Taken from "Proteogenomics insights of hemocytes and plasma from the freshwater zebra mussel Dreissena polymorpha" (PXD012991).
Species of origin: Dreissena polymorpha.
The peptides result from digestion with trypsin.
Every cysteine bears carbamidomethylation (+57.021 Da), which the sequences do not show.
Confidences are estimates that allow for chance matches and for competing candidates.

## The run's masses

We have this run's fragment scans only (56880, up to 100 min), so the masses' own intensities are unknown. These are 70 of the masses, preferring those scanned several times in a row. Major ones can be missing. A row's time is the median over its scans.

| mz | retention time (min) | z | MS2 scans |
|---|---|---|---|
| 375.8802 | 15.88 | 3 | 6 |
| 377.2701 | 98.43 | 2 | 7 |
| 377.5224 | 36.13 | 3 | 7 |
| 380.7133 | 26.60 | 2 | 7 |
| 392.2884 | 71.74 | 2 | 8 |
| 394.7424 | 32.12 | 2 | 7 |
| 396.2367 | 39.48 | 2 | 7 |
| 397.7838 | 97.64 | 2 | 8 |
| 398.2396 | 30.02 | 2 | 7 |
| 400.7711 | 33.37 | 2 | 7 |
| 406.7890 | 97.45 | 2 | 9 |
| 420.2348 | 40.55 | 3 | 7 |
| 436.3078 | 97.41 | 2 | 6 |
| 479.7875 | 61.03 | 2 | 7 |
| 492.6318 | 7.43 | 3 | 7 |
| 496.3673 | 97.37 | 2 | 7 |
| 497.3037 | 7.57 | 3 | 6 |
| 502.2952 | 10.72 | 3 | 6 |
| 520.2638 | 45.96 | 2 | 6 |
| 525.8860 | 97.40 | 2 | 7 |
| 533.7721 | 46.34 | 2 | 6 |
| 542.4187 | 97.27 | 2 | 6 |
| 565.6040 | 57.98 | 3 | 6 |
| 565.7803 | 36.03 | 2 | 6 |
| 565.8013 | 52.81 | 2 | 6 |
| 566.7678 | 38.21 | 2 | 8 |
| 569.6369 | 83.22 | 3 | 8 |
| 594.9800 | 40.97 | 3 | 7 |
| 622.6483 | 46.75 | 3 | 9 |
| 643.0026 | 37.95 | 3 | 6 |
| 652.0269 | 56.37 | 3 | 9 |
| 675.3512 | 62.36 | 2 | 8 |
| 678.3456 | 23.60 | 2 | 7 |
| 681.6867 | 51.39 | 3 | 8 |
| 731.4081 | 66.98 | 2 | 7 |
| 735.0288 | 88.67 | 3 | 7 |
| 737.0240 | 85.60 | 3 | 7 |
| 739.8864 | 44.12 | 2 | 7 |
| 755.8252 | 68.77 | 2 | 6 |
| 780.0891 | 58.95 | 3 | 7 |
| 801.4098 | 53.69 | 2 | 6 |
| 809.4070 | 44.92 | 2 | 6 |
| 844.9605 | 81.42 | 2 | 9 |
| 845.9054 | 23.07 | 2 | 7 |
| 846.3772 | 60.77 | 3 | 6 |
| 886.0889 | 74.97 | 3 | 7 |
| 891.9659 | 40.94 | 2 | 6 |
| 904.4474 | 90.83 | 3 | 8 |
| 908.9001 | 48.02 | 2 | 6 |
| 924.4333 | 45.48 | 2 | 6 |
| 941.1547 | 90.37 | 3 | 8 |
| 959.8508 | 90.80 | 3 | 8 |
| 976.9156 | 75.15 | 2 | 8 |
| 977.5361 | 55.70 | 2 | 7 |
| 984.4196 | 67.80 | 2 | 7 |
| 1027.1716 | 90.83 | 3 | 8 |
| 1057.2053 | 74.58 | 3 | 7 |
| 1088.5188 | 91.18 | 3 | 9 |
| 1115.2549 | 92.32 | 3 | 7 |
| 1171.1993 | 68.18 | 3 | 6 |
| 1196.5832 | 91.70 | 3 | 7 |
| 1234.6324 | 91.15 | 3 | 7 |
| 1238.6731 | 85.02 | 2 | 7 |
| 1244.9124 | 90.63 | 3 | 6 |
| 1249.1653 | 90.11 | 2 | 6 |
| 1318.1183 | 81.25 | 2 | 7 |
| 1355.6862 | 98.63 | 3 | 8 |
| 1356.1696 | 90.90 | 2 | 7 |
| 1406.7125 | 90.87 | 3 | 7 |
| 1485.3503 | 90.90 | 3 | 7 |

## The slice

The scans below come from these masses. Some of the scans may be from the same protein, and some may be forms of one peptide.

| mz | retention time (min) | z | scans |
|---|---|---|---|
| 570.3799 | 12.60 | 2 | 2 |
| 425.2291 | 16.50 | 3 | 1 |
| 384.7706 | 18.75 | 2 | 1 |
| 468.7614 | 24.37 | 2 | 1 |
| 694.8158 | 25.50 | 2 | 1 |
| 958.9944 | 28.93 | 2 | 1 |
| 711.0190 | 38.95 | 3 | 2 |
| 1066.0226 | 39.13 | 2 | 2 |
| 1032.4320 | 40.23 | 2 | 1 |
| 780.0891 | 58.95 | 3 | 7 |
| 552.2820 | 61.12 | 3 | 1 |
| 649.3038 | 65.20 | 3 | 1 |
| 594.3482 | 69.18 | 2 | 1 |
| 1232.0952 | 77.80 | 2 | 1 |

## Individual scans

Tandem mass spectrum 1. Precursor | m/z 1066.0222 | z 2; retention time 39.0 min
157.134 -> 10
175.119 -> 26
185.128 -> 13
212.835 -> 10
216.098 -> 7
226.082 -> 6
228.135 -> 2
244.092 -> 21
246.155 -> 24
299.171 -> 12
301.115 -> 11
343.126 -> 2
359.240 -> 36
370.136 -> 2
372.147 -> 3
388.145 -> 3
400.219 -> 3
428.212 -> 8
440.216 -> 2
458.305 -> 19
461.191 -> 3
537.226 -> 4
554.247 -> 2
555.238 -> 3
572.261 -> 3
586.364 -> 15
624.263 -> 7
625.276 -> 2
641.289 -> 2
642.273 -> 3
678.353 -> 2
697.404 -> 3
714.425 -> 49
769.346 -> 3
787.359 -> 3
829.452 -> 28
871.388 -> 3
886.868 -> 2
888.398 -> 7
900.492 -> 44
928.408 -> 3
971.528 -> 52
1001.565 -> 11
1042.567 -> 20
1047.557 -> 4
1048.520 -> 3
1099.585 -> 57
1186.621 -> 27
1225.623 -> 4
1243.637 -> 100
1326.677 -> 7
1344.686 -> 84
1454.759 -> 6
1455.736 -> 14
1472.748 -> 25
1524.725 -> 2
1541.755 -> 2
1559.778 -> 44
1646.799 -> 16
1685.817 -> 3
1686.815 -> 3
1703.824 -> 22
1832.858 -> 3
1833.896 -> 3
Ion assignments: 175.119 = y1, 246.155 = y2, 359.240 = y3, 458.305 = y4, 586.364 = y5, 714.425 = y6, 829.452 = y7, 900.492 = y8, 971.528 = y9, 1042.567 = y10, 1099.585 = y11, 1186.621 = y12, 1243.637 = y13, 1344.686 = y14, 1472.748 = y15, 1559.778 = y16, 1646.799 = y17, 1703.824 = y18, 1832.858 = y19, 185.128 = b2, 299.171 = b3, 428.212 = b4, 572.261 = b6, 787.359 = b8, 888.398 = b9, 697.404 = y6-17, 1225.623 = y13-18, 1326.677 = y14-18, 1455.736 = y15-17, 1541.755 = y16-18, 1685.817 = y18-18, 1686.815 = y18-17, 554.247 = b6-18, 555.238 = b6-17, 641.289 = b7-18, 642.273 = b7-17, 769.346 = b8-18, 871.388 = b9-17, 928.408 = b10-17, 157.134 = a2, 400.219 = a4, 216.098 = SQ internal, 226.082 = NE-18 internal, 228.135 = LN internal, 244.092 = NE internal, 301.115 = NEG internal, 388.145 = NEGS internal
Match: ALNEGSSQTGSGAAADQQVLAR, probability 99%

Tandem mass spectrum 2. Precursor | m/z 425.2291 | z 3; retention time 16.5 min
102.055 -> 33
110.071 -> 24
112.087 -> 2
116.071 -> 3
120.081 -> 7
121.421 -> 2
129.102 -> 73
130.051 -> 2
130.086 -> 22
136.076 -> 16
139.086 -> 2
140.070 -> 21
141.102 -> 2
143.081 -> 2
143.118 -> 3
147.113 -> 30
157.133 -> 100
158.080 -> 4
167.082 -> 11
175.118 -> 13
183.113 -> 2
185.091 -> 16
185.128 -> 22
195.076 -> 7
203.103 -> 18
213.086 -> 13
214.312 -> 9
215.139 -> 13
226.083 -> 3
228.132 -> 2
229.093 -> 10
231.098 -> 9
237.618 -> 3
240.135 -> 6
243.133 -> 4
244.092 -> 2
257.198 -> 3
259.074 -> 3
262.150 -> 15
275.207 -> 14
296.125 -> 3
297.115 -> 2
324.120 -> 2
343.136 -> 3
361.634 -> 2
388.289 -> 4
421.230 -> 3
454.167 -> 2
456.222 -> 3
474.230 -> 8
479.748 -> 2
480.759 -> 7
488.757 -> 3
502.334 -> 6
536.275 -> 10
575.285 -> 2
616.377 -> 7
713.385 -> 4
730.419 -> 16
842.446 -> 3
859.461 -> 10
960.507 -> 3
Ion assignments: 147.113 = y1, 275.207 = y2, 388.289 = y3, 502.334 = y4, 616.377 = y5, 730.419 = y6, 859.461 = y7, 960.507 = y8, 480.759 = y8^2, 185.128 = b2, 129.102 = y1-18, 130.086 = y1-17, 257.198 = y2-18, 713.385 = y6-17, 421.230 = y7-18^2, 536.275 = y9-18^2, 157.133 = a2, 343.136 = NNN internal, 456.222 = NNNL internal, 102.055 = Imm-E
Match: ALETENNNLKK, probability 99%

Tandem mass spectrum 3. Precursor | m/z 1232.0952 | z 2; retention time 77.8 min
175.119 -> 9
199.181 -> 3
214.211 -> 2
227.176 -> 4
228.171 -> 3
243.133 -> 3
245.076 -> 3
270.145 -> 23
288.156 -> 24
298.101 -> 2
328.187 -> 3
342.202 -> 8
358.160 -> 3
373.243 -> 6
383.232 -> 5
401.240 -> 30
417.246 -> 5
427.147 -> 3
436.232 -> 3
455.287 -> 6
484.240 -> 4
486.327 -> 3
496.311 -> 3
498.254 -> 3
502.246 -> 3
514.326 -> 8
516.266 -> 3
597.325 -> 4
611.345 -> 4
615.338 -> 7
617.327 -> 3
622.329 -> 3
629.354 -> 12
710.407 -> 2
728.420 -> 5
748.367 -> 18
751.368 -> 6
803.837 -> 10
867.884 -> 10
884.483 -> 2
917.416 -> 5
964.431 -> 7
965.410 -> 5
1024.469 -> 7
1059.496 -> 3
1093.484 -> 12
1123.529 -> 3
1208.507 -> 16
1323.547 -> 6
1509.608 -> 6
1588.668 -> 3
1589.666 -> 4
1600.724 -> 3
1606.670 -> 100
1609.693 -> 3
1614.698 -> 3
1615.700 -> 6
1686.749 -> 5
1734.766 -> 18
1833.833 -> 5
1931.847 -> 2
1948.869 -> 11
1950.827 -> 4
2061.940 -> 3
Ion assignments: 175.119 = y1, 417.246 = y3, 617.327 = y5, 748.367 = y6, 964.431 = y8, 1093.484 = y9, 1208.507 = y10, 1323.547 = y11, 1509.608 = y12, 1606.670 = y13, 803.837 = y13^2, 1734.766 = y14, 867.884 = y14^2, 1833.833 = y15, 917.416 = y15^2, 1948.869 = y16, 2061.940 = y17, 288.156 = b3, 401.240 = b4, 514.326 = b5, 629.354 = b6, 728.420 = b7, 1588.668 = y13-18, 1931.847 = y16-17, 270.145 = b3-18, 383.232 = b4-18, 496.311 = b5-18, 611.345 = b6-18, 710.407 = b7-18, 373.243 = a4, 486.327 = a5, 199.181 = LL-28 internal, 227.176 = LL internal, 228.171 = VK internal, 243.133 = EL internal, 245.076 = DE internal, 328.187 = IDV internal, 342.202 = LID internal, 455.287 = LLID internal, 1589.666 = y13-18 13C
Match: SSLLIDVKPWDDETDMAELER picked at isotope +1, probability 99%

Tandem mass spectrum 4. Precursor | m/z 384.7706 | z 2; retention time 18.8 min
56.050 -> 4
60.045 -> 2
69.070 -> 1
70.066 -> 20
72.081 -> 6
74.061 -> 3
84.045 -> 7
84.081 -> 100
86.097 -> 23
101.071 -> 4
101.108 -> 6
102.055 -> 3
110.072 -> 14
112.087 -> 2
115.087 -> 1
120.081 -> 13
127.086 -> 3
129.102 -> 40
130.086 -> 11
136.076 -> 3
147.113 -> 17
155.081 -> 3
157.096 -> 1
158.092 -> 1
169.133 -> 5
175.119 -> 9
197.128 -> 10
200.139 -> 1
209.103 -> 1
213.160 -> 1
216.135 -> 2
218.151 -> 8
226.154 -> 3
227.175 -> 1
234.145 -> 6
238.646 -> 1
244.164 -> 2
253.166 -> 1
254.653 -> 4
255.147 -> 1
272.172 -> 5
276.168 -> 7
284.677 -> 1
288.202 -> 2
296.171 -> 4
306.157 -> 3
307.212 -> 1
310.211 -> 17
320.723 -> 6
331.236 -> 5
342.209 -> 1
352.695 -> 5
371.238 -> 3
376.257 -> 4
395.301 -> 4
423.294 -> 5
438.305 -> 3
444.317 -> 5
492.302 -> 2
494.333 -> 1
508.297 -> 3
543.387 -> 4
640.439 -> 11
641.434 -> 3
Ion assignments: 147.113 = y1, 218.151 = y2, 331.236 = y3, 444.317 = y4, 543.387 = y5, 640.439 = y6, 320.723 = y6^2, 226.154 = b2, 438.305 = b4, 129.102 = y1-18, 130.086 = y1-17, 200.139 = y2-18, 307.212 = b3-18, 101.108 = a1, 376.257 = p-17^2, 310.211 = PVL internal, 423.294 = PVLI internal, 494.333 = PVLIA internal, 70.066 = Imm-P, 72.081 = Imm-V, 84.081 = Imm-K-17, 86.097 = Imm-L/I
Match: KPVLIAK, probability 99%

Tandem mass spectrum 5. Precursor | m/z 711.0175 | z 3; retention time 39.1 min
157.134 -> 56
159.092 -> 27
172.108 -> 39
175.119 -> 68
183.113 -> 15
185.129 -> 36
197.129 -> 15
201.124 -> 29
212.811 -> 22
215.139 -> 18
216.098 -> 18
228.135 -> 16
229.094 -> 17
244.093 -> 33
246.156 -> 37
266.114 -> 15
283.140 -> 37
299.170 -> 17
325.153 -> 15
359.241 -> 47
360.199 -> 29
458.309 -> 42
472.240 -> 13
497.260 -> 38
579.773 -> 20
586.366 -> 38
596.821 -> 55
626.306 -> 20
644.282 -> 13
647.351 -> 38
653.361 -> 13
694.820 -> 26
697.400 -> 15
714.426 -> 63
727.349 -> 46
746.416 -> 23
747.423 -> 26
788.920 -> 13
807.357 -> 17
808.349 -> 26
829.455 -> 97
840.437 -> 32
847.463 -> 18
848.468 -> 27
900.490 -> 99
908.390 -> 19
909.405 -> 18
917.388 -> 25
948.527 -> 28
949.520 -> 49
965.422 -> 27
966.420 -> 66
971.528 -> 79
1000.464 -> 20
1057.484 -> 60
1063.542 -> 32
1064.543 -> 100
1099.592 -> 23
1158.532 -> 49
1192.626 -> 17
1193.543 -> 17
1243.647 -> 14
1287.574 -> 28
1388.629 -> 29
The same neutral mass as scan 1, in a different charge state and at about the same time. Shared peaks include scan 1's y4, y5, y6, y7, y8, y9, y11 and y13.
Ion assignments: 175.119 = y1, 246.156 = y2, 359.241 = y3, 458.309 = y4, 586.366 = y5, 714.426 = y6, 829.455 = y7, 900.490 = y8, 971.528 = y9, 1099.592 = y11, 1243.647 = y13, 185.129 = b2, 299.170 = b3, 697.400 = y6-17, 157.134 = a2, 216.098 = SGA internal
Match: ALNEGSSQTGSGAAADQQVLAR, probability 99%

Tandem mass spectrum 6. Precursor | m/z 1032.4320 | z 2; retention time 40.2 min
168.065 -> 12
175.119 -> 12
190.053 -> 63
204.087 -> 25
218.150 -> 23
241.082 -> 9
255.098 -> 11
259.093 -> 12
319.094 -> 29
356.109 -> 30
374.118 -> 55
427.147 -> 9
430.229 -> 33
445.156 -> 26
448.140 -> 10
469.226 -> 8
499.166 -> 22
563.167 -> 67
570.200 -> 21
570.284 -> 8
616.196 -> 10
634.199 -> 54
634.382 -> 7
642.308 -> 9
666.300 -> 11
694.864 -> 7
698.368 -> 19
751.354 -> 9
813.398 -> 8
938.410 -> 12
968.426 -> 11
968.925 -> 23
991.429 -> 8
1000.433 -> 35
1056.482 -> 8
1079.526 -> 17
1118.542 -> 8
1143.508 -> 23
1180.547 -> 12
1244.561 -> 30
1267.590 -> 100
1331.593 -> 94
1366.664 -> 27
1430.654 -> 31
Ion assignments: 175.119 = y1, 469.226 = y3, 698.368 = y5, 813.398 = y6, 1056.482 = y8, 1143.508 = y9, 1244.561 = y10, 1331.593 = y11, 666.300 = y11^2, 1430.654 = y12, 751.354 = y13^2, 190.053 = b1, 319.094 = b2, 448.140 = b3, 563.167 = b4, 634.199 = b5, 1267.590 = y11-64, 1366.664 = y12-64, 255.098 = b2-64, 499.166 = b4-64, 616.196 = b5-18, 1000.433 = p-64^2, 241.082 = EE-18 internal, 259.093 = EE internal, 356.109 = EED-18 internal, 374.118 = EED internal, 445.156 = EEDA internal
Match: [Acetyl]-M[Oxidation]EEDAVSTSNEDKTM[Oxidation]FR, probability 99%

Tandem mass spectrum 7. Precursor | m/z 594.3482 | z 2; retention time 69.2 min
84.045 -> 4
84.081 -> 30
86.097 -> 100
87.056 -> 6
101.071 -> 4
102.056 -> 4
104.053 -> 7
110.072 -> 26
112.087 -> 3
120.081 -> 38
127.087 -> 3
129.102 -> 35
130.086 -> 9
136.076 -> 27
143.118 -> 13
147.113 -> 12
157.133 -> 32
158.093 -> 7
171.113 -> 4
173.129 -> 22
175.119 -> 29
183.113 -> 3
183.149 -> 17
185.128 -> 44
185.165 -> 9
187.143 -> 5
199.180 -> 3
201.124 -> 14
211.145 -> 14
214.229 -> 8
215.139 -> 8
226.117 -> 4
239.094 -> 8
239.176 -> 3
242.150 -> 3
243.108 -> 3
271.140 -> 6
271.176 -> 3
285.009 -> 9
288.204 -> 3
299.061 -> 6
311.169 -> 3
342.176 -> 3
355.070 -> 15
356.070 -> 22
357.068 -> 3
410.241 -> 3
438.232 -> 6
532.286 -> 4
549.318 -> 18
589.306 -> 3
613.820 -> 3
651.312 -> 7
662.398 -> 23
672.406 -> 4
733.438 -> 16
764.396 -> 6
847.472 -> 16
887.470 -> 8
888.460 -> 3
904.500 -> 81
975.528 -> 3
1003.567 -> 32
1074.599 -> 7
Ion assignments: 175.119 = y1, 288.204 = y2, 549.318 = y4, 662.398 = y5, 733.438 = y6, 847.472 = y7, 904.500 = y8, 1003.567 = y9, 1074.599 = y10, 185.128 = b2, 158.093 = y1-17, 271.176 = y2-17, 532.286 = y4-17, 887.470 = y8-17, 438.232 = b5-17, 157.133 = a2, 143.118 = AV-28 internal, 171.113 = AV internal, 243.108 = GNA internal, 271.140 = VGN internal, 342.176 = AVGN internal, 86.097 = Imm-L/I, 87.056 = Imm-N, 112.087 = Imm-R-17, 120.081 = Imm-F
Match: LAVGNAINFIR, probability 99%

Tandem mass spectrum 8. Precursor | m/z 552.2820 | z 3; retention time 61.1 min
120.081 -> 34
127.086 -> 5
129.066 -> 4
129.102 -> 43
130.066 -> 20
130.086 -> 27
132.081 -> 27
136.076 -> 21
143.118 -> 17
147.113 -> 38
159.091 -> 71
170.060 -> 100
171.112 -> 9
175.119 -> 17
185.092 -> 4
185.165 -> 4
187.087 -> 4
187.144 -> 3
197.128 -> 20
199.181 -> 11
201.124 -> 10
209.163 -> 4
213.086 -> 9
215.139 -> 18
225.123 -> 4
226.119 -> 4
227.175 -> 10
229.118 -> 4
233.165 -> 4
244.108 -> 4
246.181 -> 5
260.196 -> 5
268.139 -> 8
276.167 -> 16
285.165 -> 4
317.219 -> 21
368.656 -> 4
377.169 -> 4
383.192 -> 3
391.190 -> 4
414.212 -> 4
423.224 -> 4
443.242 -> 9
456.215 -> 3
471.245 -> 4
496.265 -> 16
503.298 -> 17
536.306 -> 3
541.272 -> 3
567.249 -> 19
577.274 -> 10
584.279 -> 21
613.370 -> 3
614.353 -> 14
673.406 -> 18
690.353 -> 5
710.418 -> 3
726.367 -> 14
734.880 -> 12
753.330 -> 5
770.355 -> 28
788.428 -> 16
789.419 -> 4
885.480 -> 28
Ion assignments: 147.113 = y1, 260.196 = y2, 317.219 = y3, 503.298 = y4, 673.406 = y6, 788.428 = y7, 885.480 = y8, 443.242 = y8^2, 734.880 = y13^2, 471.245 = b3, 770.355 = b6, 129.102 = y1-18, 130.086 = y1-17, 726.367 = y13-17^2, 753.330 = b6-17, 377.169 = b6-17^2, 383.192 = PDGL internal, 414.212 = GLWG internal, 159.091 = Imm-W
Match: WQRPSDPDGLWGLK, probability 99%

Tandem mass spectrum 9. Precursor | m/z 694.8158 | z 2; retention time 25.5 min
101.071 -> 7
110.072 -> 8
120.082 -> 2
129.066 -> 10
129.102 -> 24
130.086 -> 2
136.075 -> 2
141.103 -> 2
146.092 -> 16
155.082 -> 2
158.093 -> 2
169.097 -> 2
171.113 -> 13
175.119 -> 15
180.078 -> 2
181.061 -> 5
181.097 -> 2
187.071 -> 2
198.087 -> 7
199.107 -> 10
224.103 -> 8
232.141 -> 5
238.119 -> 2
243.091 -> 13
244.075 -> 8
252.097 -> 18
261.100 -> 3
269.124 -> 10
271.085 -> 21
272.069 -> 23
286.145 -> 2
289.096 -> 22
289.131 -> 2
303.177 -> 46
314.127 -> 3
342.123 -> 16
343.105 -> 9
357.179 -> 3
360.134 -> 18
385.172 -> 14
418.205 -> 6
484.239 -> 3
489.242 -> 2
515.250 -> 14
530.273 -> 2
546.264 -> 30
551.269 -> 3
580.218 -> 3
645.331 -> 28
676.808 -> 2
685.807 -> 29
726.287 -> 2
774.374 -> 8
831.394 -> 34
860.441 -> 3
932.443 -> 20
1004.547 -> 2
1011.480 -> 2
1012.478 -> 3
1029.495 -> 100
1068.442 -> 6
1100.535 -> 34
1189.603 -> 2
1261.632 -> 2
Ion assignments: 175.119 = y1, 232.141 = y2, 303.177 = y3, 418.205 = y4, 489.242 = y5, 546.264 = y6, 645.331 = y7, 774.374 = y8, 831.394 = y9, 932.443 = y10, 1029.495 = y11, 515.250 = y11^2, 1100.535 = y12, 289.096 = b2, 360.134 = b3, 158.093 = y1-17, 1011.480 = y11-18, 1012.478 = y11-17, 271.085 = b2-18, 272.069 = b2-17, 342.123 = b3-18, 343.105 = b3-17, 726.287 = b7-18, 1068.442 = b11-18, 101.071 = a1, 261.100 = a2, 685.807 = p-18^2, 129.066 = GA internal, 141.103 = AP-28 internal, 169.097 = AP internal, 171.113 = PT-28 internal, 181.097 = PT-18 internal, 187.071 = GE internal, 199.107 = PT internal, 357.179 = EVGA internal, 385.172 = PTGE internal, 484.239 = PTGEV internal
Match: QCAPTGEVGADAGR, probability 99%

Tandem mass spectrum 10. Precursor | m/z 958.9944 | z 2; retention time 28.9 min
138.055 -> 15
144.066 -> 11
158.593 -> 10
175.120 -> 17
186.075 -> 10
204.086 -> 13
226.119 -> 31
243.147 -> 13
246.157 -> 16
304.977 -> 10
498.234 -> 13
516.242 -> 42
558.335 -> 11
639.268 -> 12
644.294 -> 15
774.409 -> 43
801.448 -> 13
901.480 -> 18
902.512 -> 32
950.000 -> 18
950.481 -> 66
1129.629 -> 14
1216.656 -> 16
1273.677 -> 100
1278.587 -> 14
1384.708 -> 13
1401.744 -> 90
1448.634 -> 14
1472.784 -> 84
Ion assignments: 175.120 = y1, 246.157 = y2, 558.335 = y5, 774.409 = y7, 902.512 = y8, 1129.629 = y10, 1216.656 = y11, 1273.677 = y12, 1401.744 = y13, 1472.784 = y14, 901.480 = y17^2, 516.242 = b5, 644.294 = b6, 1384.708 = y13-17, 498.234 = b5-18, 950.000 = p-18^2, 950.481 = p-17^2, 243.147 = NK internal
Match: DSNKAQGSNLKSELAQAR, probability 99%

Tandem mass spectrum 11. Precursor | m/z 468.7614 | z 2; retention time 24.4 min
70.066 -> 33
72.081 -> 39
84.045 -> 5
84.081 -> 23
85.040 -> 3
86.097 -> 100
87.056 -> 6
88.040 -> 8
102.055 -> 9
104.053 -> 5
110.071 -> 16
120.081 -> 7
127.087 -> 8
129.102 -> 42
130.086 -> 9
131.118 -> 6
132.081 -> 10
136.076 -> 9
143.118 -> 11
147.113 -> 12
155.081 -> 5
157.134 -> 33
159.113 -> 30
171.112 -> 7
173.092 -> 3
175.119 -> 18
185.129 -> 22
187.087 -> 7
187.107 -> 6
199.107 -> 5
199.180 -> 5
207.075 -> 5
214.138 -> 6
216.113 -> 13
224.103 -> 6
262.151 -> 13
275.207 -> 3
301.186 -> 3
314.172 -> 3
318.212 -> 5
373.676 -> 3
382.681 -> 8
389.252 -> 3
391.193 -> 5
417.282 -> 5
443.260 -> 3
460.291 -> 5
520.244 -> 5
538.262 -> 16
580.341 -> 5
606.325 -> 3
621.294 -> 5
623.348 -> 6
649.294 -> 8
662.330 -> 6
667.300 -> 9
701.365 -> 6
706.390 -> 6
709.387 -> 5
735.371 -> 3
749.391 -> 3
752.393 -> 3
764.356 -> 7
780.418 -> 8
Ion assignments: 147.113 = y1, 318.212 = y2, 389.252 = y3, 460.291 = y4, 623.348 = y5, 752.393 = y6, 185.129 = b2, 314.172 = b3, 129.102 = y1-18, 130.086 = y1-17, 301.186 = y2-17, 443.260 = y4-17, 606.325 = y5-17, 735.371 = y6-17, 157.134 = a2, 84.045 = Imm-E-18, 84.081 = Imm-K-17, 86.097 = Imm-L/I, 102.055 = Imm-E, 136.076 = Imm-Y
Match: LAEYAAK[Carbamyl]K, probability 75%

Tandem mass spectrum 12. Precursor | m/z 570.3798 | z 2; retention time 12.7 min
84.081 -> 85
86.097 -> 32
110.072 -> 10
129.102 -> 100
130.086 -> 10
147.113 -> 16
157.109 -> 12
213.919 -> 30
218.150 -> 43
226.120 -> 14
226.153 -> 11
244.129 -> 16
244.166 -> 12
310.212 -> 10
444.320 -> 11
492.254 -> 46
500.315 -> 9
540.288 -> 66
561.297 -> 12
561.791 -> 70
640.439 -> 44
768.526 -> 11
Against scan 4, this peptide measures about 371.22 Da heavier. The peaks in common include that scan's y1, y2, y4 and y6.
Ion assignments: 147.113 = y1, 218.150 = y2, 444.320 = y4, 640.439 = y6, 244.129 = b2, 500.315 = b4, 129.102 = y1-18, 130.086 = y1-17, 226.120 = b2-18, 310.212 = PVL internal, 84.081 = Imm-K-17, 86.097 = Imm-L/I
Match: KDKKPVLIAK, probability 99%

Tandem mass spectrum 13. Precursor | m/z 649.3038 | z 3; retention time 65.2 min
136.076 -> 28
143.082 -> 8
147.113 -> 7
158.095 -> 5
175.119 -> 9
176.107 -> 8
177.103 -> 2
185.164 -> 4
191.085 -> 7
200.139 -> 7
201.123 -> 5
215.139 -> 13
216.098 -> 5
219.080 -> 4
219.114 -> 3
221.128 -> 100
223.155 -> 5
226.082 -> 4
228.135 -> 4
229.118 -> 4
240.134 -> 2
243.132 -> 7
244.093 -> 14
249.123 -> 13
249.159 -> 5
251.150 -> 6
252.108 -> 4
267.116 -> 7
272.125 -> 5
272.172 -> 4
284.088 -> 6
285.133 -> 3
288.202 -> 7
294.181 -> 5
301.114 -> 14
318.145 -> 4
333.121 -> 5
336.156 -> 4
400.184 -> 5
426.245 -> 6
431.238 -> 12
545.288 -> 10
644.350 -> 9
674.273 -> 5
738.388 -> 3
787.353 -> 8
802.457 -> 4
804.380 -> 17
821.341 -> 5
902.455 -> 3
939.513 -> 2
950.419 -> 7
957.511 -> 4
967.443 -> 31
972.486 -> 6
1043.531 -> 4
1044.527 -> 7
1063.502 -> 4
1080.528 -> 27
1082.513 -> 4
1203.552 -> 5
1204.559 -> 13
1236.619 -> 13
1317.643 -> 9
Ion assignments: 147.113 = y1, 294.181 = y2, 431.238 = y3, 545.288 = y4, 644.350 = y5, 804.380 = y6, 967.443 = y7, 1080.528 = y8, 1236.619 = y10, 249.123 = b2, 336.156 = b3, 787.353 = y6-17, 950.419 = y7-17, 1063.502 = y8-17, 318.145 = b3-18, 221.128 = a2, 191.085 = SM-28 internal, 216.098 = NE-28 internal, 219.080 = SM internal, 226.082 = NE-18 internal, 244.093 = NE internal, 252.108 = NH internal, 285.133 = HF internal, 301.114 = NEG internal, 333.121 = SMN internal, 400.184 = NEGV internal, 136.076 = Imm-Y
Match: TFSMNEGVIYCVNHFK, probability 99%
Likely co-fragmented peptide: IEGDVIICAAYSHELPR/3 at m/z 648.33, with 175.119 = y1, 243.132 = b2, 272.172 = y2, 738.388 = y6, 972.486 = y8, 1043.531 = y9, 1203.552 = y10

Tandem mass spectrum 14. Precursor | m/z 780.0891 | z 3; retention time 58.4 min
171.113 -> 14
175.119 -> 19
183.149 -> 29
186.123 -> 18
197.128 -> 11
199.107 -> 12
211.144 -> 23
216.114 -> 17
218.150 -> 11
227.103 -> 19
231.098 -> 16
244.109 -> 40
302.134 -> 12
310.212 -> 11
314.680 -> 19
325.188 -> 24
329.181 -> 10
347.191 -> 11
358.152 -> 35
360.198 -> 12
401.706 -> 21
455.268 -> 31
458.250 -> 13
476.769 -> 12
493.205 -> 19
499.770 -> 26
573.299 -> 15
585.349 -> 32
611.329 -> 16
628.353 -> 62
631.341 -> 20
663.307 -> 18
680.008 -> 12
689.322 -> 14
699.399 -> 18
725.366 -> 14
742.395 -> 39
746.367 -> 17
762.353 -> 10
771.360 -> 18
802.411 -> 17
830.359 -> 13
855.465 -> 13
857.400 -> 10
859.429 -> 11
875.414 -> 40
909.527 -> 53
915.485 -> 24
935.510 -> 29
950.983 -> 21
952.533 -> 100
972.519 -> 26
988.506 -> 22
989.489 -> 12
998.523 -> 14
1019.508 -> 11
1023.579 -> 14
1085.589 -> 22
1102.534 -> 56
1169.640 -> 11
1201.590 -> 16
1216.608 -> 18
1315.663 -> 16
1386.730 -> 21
Ion assignments: no ion series assigned
Match: no reliable match

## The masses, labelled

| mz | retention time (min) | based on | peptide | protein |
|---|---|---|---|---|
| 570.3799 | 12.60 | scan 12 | KDKKPVLIAK | Translation elongation factor EF1B beta/delta subunit guanine nucleotide exchange domain-containing protein (A0A9D4GVE3) |
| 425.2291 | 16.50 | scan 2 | ALETENNNLKK | Translation elongation factor EF1B beta/delta subunit guanine nucleotide exchange domain-containing protein (A0A9D4GVE3) |
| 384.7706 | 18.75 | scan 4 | KPVLIAK | Translation elongation factor EF1B beta/delta subunit guanine nucleotide exchange domain-containing protein (A0A9D4GVE3) |
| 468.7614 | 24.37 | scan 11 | LAEYAAK[Carbamyl]K (uncertain) | Translation elongation factor EF1B beta/delta subunit guanine nucleotide exchange domain-containing protein (A0A9D4GVE3), if the peptide is right |
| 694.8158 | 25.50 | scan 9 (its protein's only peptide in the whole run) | QCAPTGEVGADAGR | Protein sleepless (A0A9D4RG63) (rests on one peptide) |
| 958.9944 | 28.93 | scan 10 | DSNKAQGSNLKSELAQAR | Translation elongation factor EF1B beta/delta subunit guanine nucleotide exchange domain-containing protein (A0A9D4GVE3) |
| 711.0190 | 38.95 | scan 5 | ALNEGSSQTGSGAAADQQVLAR | Translation elongation factor EF1B beta/delta subunit guanine nucleotide exchange domain-containing protein (A0A9D4GVE3) |
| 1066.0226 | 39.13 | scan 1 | ALNEGSSQTGSGAAADQQVLAR | Translation elongation factor EF1B beta/delta subunit guanine nucleotide exchange domain-containing protein (A0A9D4GVE3) |
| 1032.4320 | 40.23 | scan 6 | [Acetyl]-M[Oxidation]EEDAVSTSNEDKTM[Oxidation]FR | LIM zinc-binding domain-containing protein (A0A9D4N4R2) |
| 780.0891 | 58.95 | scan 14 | unlabelled | - |
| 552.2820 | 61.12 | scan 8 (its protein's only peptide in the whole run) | WQRPSDPDGLWGLK | Uncharacterized protein (A0A9D4QZI2) (rests on one peptide) |
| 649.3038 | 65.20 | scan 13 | TFSMNEGVIYCVNHFK | LIM zinc-binding domain-containing protein (A0A9D4N4R2) |
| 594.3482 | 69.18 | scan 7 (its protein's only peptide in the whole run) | LAVGNAINFIR | BTB domain-containing protein (A0A9D4DRL0) (rests on one peptide) |
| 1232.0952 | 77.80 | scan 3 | SSLLIDVKPWDDETDMAELER picked at isotope +1 | Translation elongation factor EF1B beta/delta subunit guanine nucleotide exchange domain-containing protein (A0A9D4GVE3) |

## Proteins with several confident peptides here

- Scans 1, 2, 3, 4, 5, 10 and 12: 6 peptides of Translation elongation factor EF1B beta/delta subunit guanine nucleotide exchange domain-containing protein (DPMN_124029, A0A9D4GVE3). These scans cover residues 41-58, 64-85, 88-98 and 173-203 of its 268 residues. Scan 11 may belong here too.
- Scans 6 and 13: 2 peptides of LIM zinc-binding domain-containing protein (DPMN_012012, A0A9D4N4R2). These scans cover residues 1-17 and 62-77 of its 109 residues.